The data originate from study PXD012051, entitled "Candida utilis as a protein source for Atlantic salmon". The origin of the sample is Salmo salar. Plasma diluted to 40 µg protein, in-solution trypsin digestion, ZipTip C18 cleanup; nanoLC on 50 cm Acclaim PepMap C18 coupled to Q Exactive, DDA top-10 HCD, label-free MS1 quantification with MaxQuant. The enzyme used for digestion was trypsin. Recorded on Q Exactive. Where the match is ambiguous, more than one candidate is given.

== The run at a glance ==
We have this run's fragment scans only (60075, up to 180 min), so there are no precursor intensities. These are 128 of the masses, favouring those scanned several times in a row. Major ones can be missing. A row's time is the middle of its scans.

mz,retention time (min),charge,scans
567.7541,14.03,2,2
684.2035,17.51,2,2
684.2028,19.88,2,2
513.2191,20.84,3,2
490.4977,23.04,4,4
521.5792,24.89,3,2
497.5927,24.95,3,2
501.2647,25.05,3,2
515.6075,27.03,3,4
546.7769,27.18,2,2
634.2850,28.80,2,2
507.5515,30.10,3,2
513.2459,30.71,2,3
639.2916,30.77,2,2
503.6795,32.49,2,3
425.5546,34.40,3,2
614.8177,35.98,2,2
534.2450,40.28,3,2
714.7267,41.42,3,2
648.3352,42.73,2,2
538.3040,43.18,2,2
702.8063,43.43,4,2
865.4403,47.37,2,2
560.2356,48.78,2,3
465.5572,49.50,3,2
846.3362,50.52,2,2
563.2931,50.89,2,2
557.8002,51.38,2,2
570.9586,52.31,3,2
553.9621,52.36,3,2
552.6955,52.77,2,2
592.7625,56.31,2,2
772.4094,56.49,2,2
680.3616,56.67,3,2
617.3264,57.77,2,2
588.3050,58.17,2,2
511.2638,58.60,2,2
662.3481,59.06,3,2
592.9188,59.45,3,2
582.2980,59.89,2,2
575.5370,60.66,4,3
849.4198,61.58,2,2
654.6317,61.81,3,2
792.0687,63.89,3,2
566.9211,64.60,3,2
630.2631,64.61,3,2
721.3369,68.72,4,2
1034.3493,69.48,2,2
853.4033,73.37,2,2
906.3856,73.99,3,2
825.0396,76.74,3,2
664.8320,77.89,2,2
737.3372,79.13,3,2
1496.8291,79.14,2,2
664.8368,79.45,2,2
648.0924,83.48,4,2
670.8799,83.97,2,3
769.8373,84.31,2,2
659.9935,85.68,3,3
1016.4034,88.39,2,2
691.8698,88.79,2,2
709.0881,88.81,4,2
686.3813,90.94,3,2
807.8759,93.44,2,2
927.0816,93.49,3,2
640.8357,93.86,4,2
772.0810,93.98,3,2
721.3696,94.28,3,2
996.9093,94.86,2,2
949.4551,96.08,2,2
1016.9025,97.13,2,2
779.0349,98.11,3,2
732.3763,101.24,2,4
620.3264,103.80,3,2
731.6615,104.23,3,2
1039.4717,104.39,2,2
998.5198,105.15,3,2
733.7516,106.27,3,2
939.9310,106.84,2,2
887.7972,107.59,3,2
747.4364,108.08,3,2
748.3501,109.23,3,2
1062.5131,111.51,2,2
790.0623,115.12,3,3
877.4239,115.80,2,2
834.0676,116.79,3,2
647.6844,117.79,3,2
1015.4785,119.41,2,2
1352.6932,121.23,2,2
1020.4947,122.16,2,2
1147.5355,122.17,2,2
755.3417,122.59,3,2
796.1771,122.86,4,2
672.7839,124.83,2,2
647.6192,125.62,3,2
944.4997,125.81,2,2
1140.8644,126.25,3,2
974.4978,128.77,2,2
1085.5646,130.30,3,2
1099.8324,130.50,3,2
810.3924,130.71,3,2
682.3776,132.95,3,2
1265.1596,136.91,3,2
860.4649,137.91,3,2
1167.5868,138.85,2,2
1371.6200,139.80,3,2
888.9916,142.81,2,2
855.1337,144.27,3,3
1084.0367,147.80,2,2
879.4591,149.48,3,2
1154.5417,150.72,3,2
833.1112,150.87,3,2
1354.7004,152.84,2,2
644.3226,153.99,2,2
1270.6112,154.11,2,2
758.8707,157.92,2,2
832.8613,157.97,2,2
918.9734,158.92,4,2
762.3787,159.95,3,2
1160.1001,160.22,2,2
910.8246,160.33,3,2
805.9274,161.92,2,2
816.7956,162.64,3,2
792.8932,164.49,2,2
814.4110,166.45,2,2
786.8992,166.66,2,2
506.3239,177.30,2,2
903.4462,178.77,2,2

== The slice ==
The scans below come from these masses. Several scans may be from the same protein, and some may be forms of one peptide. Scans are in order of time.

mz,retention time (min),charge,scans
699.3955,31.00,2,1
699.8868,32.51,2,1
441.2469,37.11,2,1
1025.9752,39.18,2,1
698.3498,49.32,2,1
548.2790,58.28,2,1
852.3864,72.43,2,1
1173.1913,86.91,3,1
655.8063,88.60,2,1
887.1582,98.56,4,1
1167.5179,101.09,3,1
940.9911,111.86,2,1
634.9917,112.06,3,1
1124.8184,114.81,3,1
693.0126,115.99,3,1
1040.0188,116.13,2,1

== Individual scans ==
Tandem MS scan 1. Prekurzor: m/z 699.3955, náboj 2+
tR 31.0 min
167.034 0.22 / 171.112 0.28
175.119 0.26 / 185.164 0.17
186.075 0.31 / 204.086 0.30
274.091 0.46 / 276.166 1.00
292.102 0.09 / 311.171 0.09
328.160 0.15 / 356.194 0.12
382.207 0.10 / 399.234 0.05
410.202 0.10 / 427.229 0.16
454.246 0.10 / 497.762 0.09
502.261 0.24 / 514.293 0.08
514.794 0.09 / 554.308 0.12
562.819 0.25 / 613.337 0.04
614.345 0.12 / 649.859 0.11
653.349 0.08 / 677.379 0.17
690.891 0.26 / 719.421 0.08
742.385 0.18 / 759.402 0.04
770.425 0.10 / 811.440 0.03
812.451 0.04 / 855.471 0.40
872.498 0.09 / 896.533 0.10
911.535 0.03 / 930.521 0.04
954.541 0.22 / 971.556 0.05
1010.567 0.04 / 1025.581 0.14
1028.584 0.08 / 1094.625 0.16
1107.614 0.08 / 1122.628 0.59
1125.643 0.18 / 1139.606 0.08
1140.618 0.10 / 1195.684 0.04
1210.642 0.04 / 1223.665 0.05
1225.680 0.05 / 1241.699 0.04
Assignment: VAANAVITRPETR (99%)
Fragment matches: y1 +R at 175.12; y2 +T at 276.17; y4 +PE at 502.26; y6 +TR at 759.40; y7 +I at 872.50; y8 +V at 971.56; y11 2+ +ANA at 614.35; y12 2+ +A at 649.86; b2 +VA at 171.11; b4 +AN at 356.19; b5 +A at 427.23; b9 at 896.53; b11 +PE at 1122.63; b12 +T at 1223.67; y6-NH3 at 742.39; y7-NH3 at 855.47; y8-NH3 at 954.54; y9-NH3 at 1025.58; y10-NH3 at 1139.61; y11-NH3 at 1210.64; b5-NH3 at 410.20; a5 at 399.23; a11 at 1094.63; a12 at 1195.68; parent-NH3 2+ at 690.89; int. AANA at 328.16; y10-NH3 M+1 at 1140.62

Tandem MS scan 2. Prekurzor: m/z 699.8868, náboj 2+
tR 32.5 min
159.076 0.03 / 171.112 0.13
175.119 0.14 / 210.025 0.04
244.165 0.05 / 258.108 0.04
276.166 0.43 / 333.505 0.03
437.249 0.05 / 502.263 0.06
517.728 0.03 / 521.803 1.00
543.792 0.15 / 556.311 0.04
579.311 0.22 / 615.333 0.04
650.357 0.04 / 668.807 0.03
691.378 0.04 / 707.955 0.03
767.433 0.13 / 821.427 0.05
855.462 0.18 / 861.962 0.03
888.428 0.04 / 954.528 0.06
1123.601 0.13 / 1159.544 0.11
Against scan 1, this peptide measures about 0.98 Da heavier. The peaks in common include that scan's b2, y1, y2 and y4. Shifted by that mass, divided by the ion's charge: scan 1's b11 to 1123.60, y12 2+ to 650.36.
Assignment: VAAN[Deamidated]AVITRPETR (99%)
Fragment matches: y1 +R at 175.12; y2 +T at 276.17; y4 +PE at 502.26; y9 2+ at 521.80; y10 2+ +N[Deamidated] at 579.31; y12 2+ +AA at 650.36; b2 +VA at 171.11; b11 at 1123.60; y7-NH3 at 855.46; y8-NH3 at 954.53; parent-NH3 2+ at 691.38; int. AAN[Deamidated] at 258.11

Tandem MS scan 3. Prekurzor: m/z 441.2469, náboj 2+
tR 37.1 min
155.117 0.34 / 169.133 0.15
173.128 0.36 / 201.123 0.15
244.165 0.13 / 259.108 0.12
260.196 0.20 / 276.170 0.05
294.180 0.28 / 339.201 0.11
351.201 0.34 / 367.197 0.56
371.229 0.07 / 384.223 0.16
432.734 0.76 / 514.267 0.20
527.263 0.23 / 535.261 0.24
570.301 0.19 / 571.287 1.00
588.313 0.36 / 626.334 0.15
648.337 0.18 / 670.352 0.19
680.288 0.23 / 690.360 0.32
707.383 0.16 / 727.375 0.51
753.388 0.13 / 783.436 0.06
Assignment: [Delta:H(2)C(2)]-KGTAFGFK (90%)
Fragment matches: y2 +FK at 294.18; y3 +G at 351.20; y6 +TAF at 670.35; y7 +G at 727.38; b1 +[Delta:H(2)C(2)]-K at 155.12; b4 +GTA at 384.22; b6 +FG at 588.31; y2-H2O at 276.17; b4-NH3 at 367.20; b5-NH3 at 514.27; b6-H2O at 570.30; b6-NH3 at 571.29; parent-NH3 2+ at 432.73

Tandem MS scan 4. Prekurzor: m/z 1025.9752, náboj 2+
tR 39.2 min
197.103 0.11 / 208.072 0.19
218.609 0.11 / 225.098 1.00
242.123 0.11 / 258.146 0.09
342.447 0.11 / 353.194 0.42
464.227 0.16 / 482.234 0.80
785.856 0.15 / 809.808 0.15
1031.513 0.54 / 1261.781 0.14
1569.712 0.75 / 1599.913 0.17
Assignment: SHKEPYYDHAGAFQC[Carbamidomethyl]LK (90%)
Fragment matches: y9 at 1031.51; y13 at 1569.71; b2 +SH at 225.10; b3 +K at 353.19; b4 +E at 482.23; b4-H2O at 464.23; a2 at 197.10; int. KE at 258.15

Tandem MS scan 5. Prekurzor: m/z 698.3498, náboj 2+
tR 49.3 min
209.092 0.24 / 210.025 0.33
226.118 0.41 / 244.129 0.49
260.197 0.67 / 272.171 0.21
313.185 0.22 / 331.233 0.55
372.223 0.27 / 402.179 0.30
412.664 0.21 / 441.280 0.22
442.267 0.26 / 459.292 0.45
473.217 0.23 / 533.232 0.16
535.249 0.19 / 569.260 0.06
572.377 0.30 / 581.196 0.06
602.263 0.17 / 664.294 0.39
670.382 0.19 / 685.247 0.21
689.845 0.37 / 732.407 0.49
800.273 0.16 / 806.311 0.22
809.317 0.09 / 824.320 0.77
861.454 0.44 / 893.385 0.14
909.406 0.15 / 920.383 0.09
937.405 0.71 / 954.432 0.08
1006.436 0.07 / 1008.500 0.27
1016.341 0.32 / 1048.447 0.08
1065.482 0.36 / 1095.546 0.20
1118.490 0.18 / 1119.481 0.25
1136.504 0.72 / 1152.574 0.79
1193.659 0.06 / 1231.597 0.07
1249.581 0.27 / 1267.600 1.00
Assignment: KDGSFEC[Carbamidomethyl]IQAIK (99%)
Fragment matches: y2 +IK at 260.20; y3 +A at 331.23; y4 +Q at 459.29; y5 +I at 572.38; y6 +C[Carbamidomethyl] at 732.41; y7 +E at 861.45; y8 +F at 1008.50; y9 +S at 1095.55; y10 +G at 1152.57; y11 +D at 1267.60; b2 +KD at 244.13; b5 +GSF at 535.25; b6 +E at 664.29; b7 +C[Carbamidomethyl] at 824.32; b7 2+ at 412.66; b8 +I at 937.41; b9 +Q at 1065.48; b9 2+ at 533.23; b10 +A at 1136.50; b11 +I at 1249.58; y4-H2O at 441.28; y4-NH3 at 442.27; b2-H2O at 226.12; b7-H2O at 806.31; b8-NH3 at 920.38; b9-NH3 at 1048.45; b10-H2O at 1118.49; b10-NH3 at 1119.48; b11-H2O at 1231.60; parent-NH3 2+ at 689.85; int. IQA at 313.19; int. C[Carbamidomethyl]IQ at 402.18; int. C[Carbamidomethyl]IQA at 473.22

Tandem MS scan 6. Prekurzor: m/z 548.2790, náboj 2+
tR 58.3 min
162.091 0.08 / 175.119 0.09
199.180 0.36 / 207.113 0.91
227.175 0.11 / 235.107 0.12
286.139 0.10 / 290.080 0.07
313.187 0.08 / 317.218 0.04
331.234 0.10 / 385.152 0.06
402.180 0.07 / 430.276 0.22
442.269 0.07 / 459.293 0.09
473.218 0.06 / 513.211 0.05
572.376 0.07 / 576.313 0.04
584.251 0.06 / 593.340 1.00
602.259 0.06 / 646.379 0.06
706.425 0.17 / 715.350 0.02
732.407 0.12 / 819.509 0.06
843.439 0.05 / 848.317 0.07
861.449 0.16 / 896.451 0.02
Against scan 5, the neutral mass is about 300.14 Da lighter. The peaks in common include scan 5's y3, y4, y5, y6 and y7. Moved by the same mass: that scan's b5 to 235.11 (b2 here).
Assignment: SFEC[Carbamidomethyl]IQAIK (99%)
Fragment matches: y3 +AIK at 331.23; y4 +Q at 459.29; y5 +I at 572.38; y6 +C[Carbamidomethyl] at 732.41; y7 +E at 861.45; b2 +SF at 235.11; y4-NH3 at 442.27; y7-H2O at 843.44; a2 at 207.11; int. IQA at 313.19; int. C[Carbamidomethyl]IQ at 402.18; int. C[Carbamidomethyl]IQA at 473.22

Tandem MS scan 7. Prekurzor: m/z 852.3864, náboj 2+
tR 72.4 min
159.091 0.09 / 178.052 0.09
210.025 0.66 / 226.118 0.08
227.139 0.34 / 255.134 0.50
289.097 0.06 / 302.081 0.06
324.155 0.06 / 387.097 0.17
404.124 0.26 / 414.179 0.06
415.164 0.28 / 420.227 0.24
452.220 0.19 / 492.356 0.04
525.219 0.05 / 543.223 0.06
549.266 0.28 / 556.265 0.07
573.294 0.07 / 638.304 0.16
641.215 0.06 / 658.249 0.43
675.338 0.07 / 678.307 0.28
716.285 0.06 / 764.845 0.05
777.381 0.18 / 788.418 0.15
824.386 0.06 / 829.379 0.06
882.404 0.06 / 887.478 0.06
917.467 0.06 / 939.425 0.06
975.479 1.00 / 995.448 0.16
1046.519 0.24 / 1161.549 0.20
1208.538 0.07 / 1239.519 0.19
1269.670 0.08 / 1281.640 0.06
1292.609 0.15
Assignment: [Delta:H(2)C(2)]-IDC[Carbamidomethyl]QDAPTVEEC[Carbamidomethyl]IK (90%)
Fragment matches: y3 +C[Carbamidomethyl]IK at 420.23; y4 +E at 549.27; y5 +E at 678.31; y6 +V at 777.38; y8 +PT at 975.48; y9 +A at 1046.52; y10 +D at 1161.55; b2 +[Delta:H(2)C(2)]-ID at 255.13; b3 +C[Carbamidomethyl] at 415.16; b4 +Q at 543.22; b5 +D at 658.25; a2 at 227.14; int. C[Carbamidomethyl]Q at 289.10; int. DC[Carbamidomethyl]Q at 404.12; int. PTVEE at 556.27

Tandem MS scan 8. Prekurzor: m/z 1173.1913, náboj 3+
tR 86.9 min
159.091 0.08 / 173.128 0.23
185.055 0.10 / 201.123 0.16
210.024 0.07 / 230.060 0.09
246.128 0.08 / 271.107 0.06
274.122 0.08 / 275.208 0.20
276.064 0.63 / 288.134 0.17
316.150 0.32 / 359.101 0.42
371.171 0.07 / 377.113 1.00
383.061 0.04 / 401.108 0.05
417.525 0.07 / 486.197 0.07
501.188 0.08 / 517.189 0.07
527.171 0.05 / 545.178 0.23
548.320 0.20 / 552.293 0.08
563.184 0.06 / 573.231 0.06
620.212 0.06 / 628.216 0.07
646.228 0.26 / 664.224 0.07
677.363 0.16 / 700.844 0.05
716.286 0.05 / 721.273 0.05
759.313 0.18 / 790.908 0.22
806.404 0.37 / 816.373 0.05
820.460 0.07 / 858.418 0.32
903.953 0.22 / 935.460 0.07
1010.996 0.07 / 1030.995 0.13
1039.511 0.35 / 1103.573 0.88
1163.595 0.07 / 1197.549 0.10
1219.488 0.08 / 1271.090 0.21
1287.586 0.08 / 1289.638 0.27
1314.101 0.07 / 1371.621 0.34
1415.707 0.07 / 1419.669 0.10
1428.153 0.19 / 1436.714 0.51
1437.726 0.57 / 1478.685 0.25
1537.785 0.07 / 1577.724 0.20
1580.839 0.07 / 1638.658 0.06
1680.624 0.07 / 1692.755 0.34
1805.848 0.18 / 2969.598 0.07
Assignment: C[Carbamidomethyl]DTWTINSFADGESKIDC[Carbamidomethyl]QDAPTVEEC[Carbamidomethyl]IKK (90%)
Fragment matches: y2 +KK at 275.21; y4 +C[Carbamidomethyl]I at 548.32; y5 +E at 677.36; y6 +E at 806.40; y9 +PTV at 1103.57; y9 2+ at 552.29; y11 +DA at 1289.64; y13 +C[Carbamidomethyl]Q at 1577.72; y14 +D at 1692.76; y15 +I at 1805.85; y23 2+ at 1314.10; b2 +C[Carbamidomethyl]D at 276.06; b3 +T at 377.11; y12-NH3 2+ at 700.84; b3-H2O at 359.10; b4-H2O at 545.18; b5-H2O at 646.23; b6-H2O at 759.31; int. TV-CO at 173.13; int. TV at 201.12; int. C[Carbamidomethyl]I-CO at 246.13; int. C[Carbamidomethyl]I at 274.12; int. TW at 288.13; int. PTVEEC[Carbamidomethyl] at 716.29; W immonium at 159.09

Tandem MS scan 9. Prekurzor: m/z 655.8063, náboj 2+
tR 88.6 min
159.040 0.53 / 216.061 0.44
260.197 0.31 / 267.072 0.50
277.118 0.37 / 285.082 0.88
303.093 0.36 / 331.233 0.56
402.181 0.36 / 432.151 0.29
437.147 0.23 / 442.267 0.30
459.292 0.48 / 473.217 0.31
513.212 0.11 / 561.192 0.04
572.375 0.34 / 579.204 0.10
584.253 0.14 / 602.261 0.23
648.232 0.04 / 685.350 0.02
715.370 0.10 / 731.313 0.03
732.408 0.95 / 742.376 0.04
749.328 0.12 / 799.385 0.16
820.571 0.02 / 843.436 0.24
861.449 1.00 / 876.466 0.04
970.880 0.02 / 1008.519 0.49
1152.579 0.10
Compared with scan 5, this peptide measures about 85.09 Da lighter. Shared peaks include scan 5's y2, y3, y4, y5, y6, y7, y8 and y10. Shifted by that mass: scan 5's b2 to 159.04 (b1 here), b6 to 579.20 (b5 here).
Assignment: [Carbamyl]-DGSFEC[Carbamidomethyl]IQAIK (90%)
Fragment matches: y2 +IK at 260.20; y3 +A at 331.23; y4 +Q at 459.29; y5 +I at 572.38; y6 +C[Carbamidomethyl] at 732.41; y7 +E at 861.45; y8 +F at 1008.52; y10 +GS at 1152.58; b1 +[Carbamyl]-D at 159.04; b2 +G at 216.06; b3 +S at 303.09; b5 +FE at 579.20; y4-NH3 at 442.27; y7-H2O at 843.44; b3-H2O at 285.08; b4-H2O at 432.15; b5-H2O at 561.19; int. FE at 277.12; int. C[Carbamidomethyl]IQ at 402.18; int. FEC[Carbamidomethyl] at 437.15; int. C[Carbamidomethyl]IQA at 473.22

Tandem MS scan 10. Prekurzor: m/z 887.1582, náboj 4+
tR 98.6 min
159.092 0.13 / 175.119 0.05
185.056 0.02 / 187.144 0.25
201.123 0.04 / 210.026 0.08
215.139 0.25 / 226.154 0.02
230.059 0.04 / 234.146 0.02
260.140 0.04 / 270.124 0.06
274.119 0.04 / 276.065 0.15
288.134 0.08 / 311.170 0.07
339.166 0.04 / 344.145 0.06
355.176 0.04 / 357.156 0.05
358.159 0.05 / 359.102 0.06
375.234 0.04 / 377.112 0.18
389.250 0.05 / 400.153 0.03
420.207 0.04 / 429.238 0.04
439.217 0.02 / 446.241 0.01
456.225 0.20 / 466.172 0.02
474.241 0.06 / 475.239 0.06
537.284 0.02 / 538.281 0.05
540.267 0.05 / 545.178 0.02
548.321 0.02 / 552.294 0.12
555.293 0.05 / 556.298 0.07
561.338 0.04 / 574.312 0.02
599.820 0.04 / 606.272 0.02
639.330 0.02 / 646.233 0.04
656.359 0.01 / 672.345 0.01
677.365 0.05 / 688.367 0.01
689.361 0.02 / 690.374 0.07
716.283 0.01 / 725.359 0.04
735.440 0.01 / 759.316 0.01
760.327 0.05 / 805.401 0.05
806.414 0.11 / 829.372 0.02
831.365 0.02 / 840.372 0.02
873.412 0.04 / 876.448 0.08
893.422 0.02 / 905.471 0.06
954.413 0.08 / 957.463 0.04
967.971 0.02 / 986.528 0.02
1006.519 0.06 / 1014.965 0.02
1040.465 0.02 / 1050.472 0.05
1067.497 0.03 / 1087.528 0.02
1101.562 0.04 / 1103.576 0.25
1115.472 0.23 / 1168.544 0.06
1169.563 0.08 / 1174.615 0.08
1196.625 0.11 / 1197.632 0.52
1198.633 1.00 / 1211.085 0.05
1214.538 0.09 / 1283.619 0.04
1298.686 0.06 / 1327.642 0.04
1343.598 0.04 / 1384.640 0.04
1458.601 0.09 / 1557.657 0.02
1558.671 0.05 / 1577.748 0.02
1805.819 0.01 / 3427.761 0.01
Assignment: C[Carbamidomethyl]DTWTINSFADGEIKIDC[Carbamidomethyl]QDAPTVEEC[Carbamidomethyl]IKK as its M+2 isotope (60%); else C[Carbamidomethyl]DTWTIN[Deamidated]SFADGEIKIDC[Carbamidomethyl]QDAPTVEEC[Carbamidomethyl]IKK as its M+1 isotope (25%)
Fragment matches under the best match: y4 at 548.32; y5 +E at 677.37; y6 +E at 806.41; y7 +V at 905.47; y8 +T at 1006.52; y9 +P at 1103.58; y9 2+ at 552.29; y10 +A at 1174.62; y13 +C[Carbamidomethyl]QD at 1577.75; y15 +ID at 1805.82; y22 2+ at 1283.62; b2 +C[Carbamidomethyl]D at 276.07; b3 +T at 377.11; b3-H2O at 359.10; b4-H2O at 545.18; b5-H2O at 646.23; b6-H2O at 759.32; int. VEE at 358.16; W immonium at 159.09; b6-H2O M+1 at 760.33

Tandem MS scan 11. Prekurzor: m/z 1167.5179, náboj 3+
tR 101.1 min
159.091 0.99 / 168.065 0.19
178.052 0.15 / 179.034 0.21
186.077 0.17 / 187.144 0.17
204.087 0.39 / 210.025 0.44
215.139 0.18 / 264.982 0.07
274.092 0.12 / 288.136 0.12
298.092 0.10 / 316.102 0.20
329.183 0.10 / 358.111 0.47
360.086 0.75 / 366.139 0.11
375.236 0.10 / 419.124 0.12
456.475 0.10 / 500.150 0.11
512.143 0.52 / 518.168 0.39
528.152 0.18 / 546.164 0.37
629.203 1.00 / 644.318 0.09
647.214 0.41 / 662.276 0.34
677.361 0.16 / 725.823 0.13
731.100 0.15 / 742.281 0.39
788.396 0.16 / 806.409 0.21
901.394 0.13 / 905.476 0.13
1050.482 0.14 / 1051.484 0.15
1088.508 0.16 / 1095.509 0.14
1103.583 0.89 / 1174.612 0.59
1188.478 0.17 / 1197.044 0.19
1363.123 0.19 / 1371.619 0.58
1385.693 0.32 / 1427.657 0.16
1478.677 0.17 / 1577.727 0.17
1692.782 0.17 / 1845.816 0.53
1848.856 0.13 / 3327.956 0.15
Assignment: C[Pyro-carbamidomethyl]DTWTINSFADGESKIDC[Carbamidomethyl]QDAPTVEEC[Carbamidomethyl]IKK (40%)
Fragment matches: y5 at 677.36; y6 +E at 806.41; y7 +V at 905.48; y9 +PT at 1103.58; y10 +A at 1174.61; y13 +C[Carbamidomethyl]QD at 1577.73; y21 2+ at 1197.04; y25 2+ at 1427.66; b3 +C[Pyro-carbamidomethyl]DT at 360.09; b4 +W at 546.16; b5 +T at 647.21; y6-H2O at 788.40; y19-NH3 2+ at 1095.51; b4-H2O at 528.15; b5-H2O at 629.20; b6-H2O at 742.28; a4 at 518.17; int. TI-CO at 187.14; int. TI at 215.14; int. TW at 288.14; int. TIN at 329.18; int. EEC[Carbamidomethyl] at 419.12; W immonium at 159.09

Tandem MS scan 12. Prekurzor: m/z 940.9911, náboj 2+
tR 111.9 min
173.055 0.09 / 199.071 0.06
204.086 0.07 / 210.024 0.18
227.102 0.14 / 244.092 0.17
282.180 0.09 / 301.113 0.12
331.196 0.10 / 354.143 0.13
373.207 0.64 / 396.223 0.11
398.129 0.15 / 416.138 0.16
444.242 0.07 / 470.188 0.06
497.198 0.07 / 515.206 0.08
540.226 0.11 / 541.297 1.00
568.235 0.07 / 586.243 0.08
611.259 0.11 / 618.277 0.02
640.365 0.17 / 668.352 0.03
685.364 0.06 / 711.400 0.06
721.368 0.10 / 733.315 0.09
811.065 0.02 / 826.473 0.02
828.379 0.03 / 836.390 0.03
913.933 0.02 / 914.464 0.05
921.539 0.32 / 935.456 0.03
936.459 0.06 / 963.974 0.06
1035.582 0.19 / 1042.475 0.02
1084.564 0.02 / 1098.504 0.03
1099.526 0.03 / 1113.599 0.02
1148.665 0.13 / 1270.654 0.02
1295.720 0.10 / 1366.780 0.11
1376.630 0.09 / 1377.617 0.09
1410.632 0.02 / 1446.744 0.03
Assignment: DGAGDVAFINPLAVPAPEK (99%)
Fragment matches: y3 +PEK at 373.21; y4 +A at 444.24; y5 +P at 541.30; y6 +V at 640.37; y7 +A at 711.40; y9 +PL at 921.54; y10 +N at 1035.58; y11 +I at 1148.67; y12 +F at 1295.72; y13 +A at 1366.78; b2 +DG at 173.06; b3 +A at 244.09; b4 +G at 301.11; b5 +D at 416.14; b6 +V at 515.21; b7 +A at 586.24; b8 +F at 733.32; b5-H2O at 398.13; b6-H2O at 497.20; b7-H2O at 568.24; b9-H2O at 828.38; int. PE at 227.10; int. PLA at 282.18; int. NPLA at 396.22

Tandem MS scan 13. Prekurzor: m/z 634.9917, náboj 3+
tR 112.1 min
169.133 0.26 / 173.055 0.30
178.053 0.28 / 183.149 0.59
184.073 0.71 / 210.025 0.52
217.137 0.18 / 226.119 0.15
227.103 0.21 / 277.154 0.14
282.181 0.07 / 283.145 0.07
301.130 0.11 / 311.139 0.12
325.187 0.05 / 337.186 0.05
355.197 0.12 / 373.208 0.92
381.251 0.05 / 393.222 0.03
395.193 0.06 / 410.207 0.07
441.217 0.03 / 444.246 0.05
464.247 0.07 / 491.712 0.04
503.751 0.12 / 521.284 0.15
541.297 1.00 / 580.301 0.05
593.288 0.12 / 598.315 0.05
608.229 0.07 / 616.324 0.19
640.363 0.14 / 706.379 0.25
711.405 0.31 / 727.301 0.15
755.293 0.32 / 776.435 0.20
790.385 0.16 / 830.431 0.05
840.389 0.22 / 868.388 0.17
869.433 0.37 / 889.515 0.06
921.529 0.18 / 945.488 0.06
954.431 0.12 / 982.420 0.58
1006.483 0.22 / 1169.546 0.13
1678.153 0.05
Relative to scan 12, the neutral mass is about 21.99 Da heavier. Shared peaks include scan 12's b2, y3, y4, y5, y6, y7 and y9. Moved by the same mass: that scan's b7 to 608.23, b8 to 755.29.
Assignment: DGAGDVAFINPLAVPAPEK with a sodium ion in place of a proton (+21.982 Da) (unlocalised) (90%)
Fragment matches: y3 +PEK at 373.21; y4 +A at 444.25; y5 +P at 541.30; y6 +V at 640.36; y7 +A at 711.41; y9 +PL at 921.53; y16 2+ at 830.43; b2 +DG at 173.06; b7 at 608.23; b8 +F at 755.29; b9 +I at 868.39; b10 +N at 982.42; y3-H2O at 355.20; a8 at 727.30; a9 at 840.39; a10 at 954.43; int. PLA at 282.18; int. INP at 325.19; int. PLAV at 381.25; int. PAPE at 395.19

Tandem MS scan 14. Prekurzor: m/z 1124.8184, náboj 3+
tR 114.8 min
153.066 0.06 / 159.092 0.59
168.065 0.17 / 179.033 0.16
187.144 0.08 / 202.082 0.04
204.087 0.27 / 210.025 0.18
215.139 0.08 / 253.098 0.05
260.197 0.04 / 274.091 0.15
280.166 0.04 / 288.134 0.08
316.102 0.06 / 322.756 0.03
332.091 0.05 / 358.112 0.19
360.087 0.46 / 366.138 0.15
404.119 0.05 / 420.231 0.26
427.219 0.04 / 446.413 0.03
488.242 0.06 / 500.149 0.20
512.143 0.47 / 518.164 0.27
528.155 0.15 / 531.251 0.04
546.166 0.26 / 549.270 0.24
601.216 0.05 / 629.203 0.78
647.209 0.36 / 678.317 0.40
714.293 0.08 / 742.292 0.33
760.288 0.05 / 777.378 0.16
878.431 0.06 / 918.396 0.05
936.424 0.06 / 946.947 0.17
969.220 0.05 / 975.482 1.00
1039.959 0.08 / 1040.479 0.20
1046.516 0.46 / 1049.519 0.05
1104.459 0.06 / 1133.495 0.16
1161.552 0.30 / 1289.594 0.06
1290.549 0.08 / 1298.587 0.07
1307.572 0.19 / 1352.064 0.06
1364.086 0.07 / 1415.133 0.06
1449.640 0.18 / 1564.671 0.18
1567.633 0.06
Against scan 7, the neutral mass is about 1668.68 Da heavier. Recurring here: scan 7's y3, y4, y5, y6, y8, y9 and y10.
Assignment: C[Pyro-carbamidomethyl]DTWTINSFADGESKIDC[Carbamidomethyl]QDAPTVEEC[Carbamidomethyl]IK (70%)
Fragment matches: y2 +IK at 260.20; y3 +C[Carbamidomethyl] at 420.23; y4 +E at 549.27; y5 +E at 678.32; y6 +V at 777.38; y7 +T at 878.43; y8 +P at 975.48; y8 2+ at 488.24; y9 +A at 1046.52; y10 +D at 1161.55; y11 +Q at 1289.59; y12 +C[Carbamidomethyl] at 1449.64; y13 +D at 1564.67; y16 2+ +SKI at 946.95; y18 2+ +GE at 1039.96; b3 +C[Pyro-carbamidomethyl]DT at 360.09; b4 +W at 546.17; b5 +T at 647.21; b6 +I at 760.29; y4-H2O at 531.25; y23-NH3 2+ at 1298.59; b4-H2O at 528.16; b5-H2O at 629.20; b6-H2O at 742.29; a3 at 332.09; int. TI-CO at 187.14; int. NS at 202.08; int. TI at 215.14; int. TW at 288.13; int. PTVE at 427.22; W immonium at 159.09

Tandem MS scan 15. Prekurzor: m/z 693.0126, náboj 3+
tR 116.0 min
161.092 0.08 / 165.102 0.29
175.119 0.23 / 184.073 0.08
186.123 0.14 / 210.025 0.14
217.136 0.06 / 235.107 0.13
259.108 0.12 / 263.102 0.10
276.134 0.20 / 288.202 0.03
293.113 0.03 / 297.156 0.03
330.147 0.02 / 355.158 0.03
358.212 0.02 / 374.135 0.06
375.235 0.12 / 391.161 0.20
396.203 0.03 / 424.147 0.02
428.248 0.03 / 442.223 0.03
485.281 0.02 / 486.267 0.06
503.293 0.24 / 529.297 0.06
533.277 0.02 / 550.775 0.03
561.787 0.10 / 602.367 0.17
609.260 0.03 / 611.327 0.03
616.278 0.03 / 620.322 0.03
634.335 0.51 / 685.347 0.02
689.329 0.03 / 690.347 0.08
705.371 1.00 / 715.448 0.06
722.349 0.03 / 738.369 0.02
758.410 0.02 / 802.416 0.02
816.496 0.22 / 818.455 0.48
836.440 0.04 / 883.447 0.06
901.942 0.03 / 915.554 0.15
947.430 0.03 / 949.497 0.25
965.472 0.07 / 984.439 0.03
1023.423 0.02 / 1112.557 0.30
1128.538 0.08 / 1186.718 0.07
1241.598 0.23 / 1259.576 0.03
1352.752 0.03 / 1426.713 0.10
Assignment: FQDFLGKEYMIAMQSLR (99%)
Fragment matches: y1 +R at 175.12; y2 +L at 288.20; y3 +S at 375.24; y4 +Q at 503.29; y5 +M at 634.34; y6 +A at 705.37; y7 +I at 818.46; y8 +M at 949.50; y9 +Y at 1112.56; y10 +E at 1241.60; y11 2+ +K at 685.35; y12 +G at 1426.71; b2 +FQ at 276.13; b3 +D at 391.16; b8 at 965.47; b9 +Y at 1128.54; b10 +M at 1259.58; b12 2+ +IA at 722.35; y3-NH3 at 358.21; y4-H2O at 485.28; y4-NH3 at 486.27; b2-NH3 at 259.11; b3-NH3 at 374.14; int. GK at 186.12; int. DF-CO at 235.11; int. DF at 263.10; int. EY at 293.11; int. LGKE at 428.25

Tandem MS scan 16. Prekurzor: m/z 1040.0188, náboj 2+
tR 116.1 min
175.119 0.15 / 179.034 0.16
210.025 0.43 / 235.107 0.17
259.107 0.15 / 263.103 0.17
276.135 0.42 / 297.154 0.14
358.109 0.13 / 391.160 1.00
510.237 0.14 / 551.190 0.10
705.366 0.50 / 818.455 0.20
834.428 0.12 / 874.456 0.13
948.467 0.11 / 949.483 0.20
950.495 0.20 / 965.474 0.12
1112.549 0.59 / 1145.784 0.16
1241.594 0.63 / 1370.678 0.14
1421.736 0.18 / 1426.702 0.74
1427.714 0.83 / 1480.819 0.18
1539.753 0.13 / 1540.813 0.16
Assignment: FQDFLGKEYMIAMQSLR as its M+2 isotope (99%)
Fragment matches: y1 +R at 175.12; y6 at 705.37; y7 +I at 818.46; y8 +M at 949.48; y9 +Y at 1112.55; y10 +E at 1241.59; y12 +GK at 1426.70; b2 +FQ at 276.14; b3 +D at 391.16; b8 at 965.47; b2-NH3 at 259.11; int. DF-CO at 235.11; int. DF at 263.10; y12 M+1 at 1427.71

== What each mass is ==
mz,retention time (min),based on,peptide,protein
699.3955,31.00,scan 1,VAANAVITRPETR,a variant or close relative of tf1
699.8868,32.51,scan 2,VAAN[Deamidated]AVITRPETR,a variant or close relative of tf1
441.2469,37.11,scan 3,[Delta:H(2)C(2)]-KGTAFGFK,tf1 (or a close relative)
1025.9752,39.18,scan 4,SHKEPYYDHAGAFQC[Carbamidomethyl]LK,a variant or close relative of tf1
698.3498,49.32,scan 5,KDGSFEC[Carbamidomethyl]IQAIK,tf1 (or a close relative)
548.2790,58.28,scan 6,SFEC[Carbamidomethyl]IQAIK,tf1 (or a close relative)
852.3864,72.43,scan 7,[Delta:H(2)C(2)]-IDC[Carbamidomethyl]QDAPTVEEC[Carbamidomethyl]IK,a variant or close relative of tf1
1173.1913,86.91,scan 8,C[Carbamidomethyl]DTWTINSFADGESKIDC[Carbamidomethyl]QDAPTVEEC[Carbamidomethyl]IKK,a variant or close relative of tf1
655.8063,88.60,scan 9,[Carbamyl]-DGSFEC[Carbamidomethyl]IQAIK,tf1 (or a close relative)
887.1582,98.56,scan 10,C[Carbamidomethyl]DTWTINSFADGEIKIDC[Carbamidomethyl]QDAPTVEEC[Carbamidomethyl]IKK as its M+2 isotope (uncertain),a variant or close relative of tf1
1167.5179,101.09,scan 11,C[Pyro-carbamidomethyl]DTWTINSFADGESKIDC[Carbamidomethyl]QDAPTVEEC[Carbamidomethyl]IKK (only a guess),"a variant or close relative of tf1, if the peptide is right"
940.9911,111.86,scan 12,DGAGDVAFINPLAVPAPEK,a variant or close relative of tf1
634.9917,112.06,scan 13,DGAGDVAFINPLAVPAPEK + a sodium ion in place of a proton (+21.982 Da) (site open),a variant or close relative of tf1
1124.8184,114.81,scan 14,C[Pyro-carbamidomethyl]DTWTINSFADGESKIDC[Carbamidomethyl]QDAPTVEEC[Carbamidomethyl]IK (uncertain),"a variant or close relative of tf1, if the peptide is right"
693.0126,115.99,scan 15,FQDFLGKEYMIAMQSLR,a variant or close relative of tf1
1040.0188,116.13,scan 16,FQDFLGKEYMIAMQSLR as its M+2 isotope,a variant or close relative of tf1

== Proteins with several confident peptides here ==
- Scans 1, 2, 3, 4, 5, 6, 7, 8, 9, 10, 12, 13, 15 and 16: 11 peptides of Serotransferrin-1 (tf1, P80426) or of its close relatives. Scans 11 and 14 may belong here too.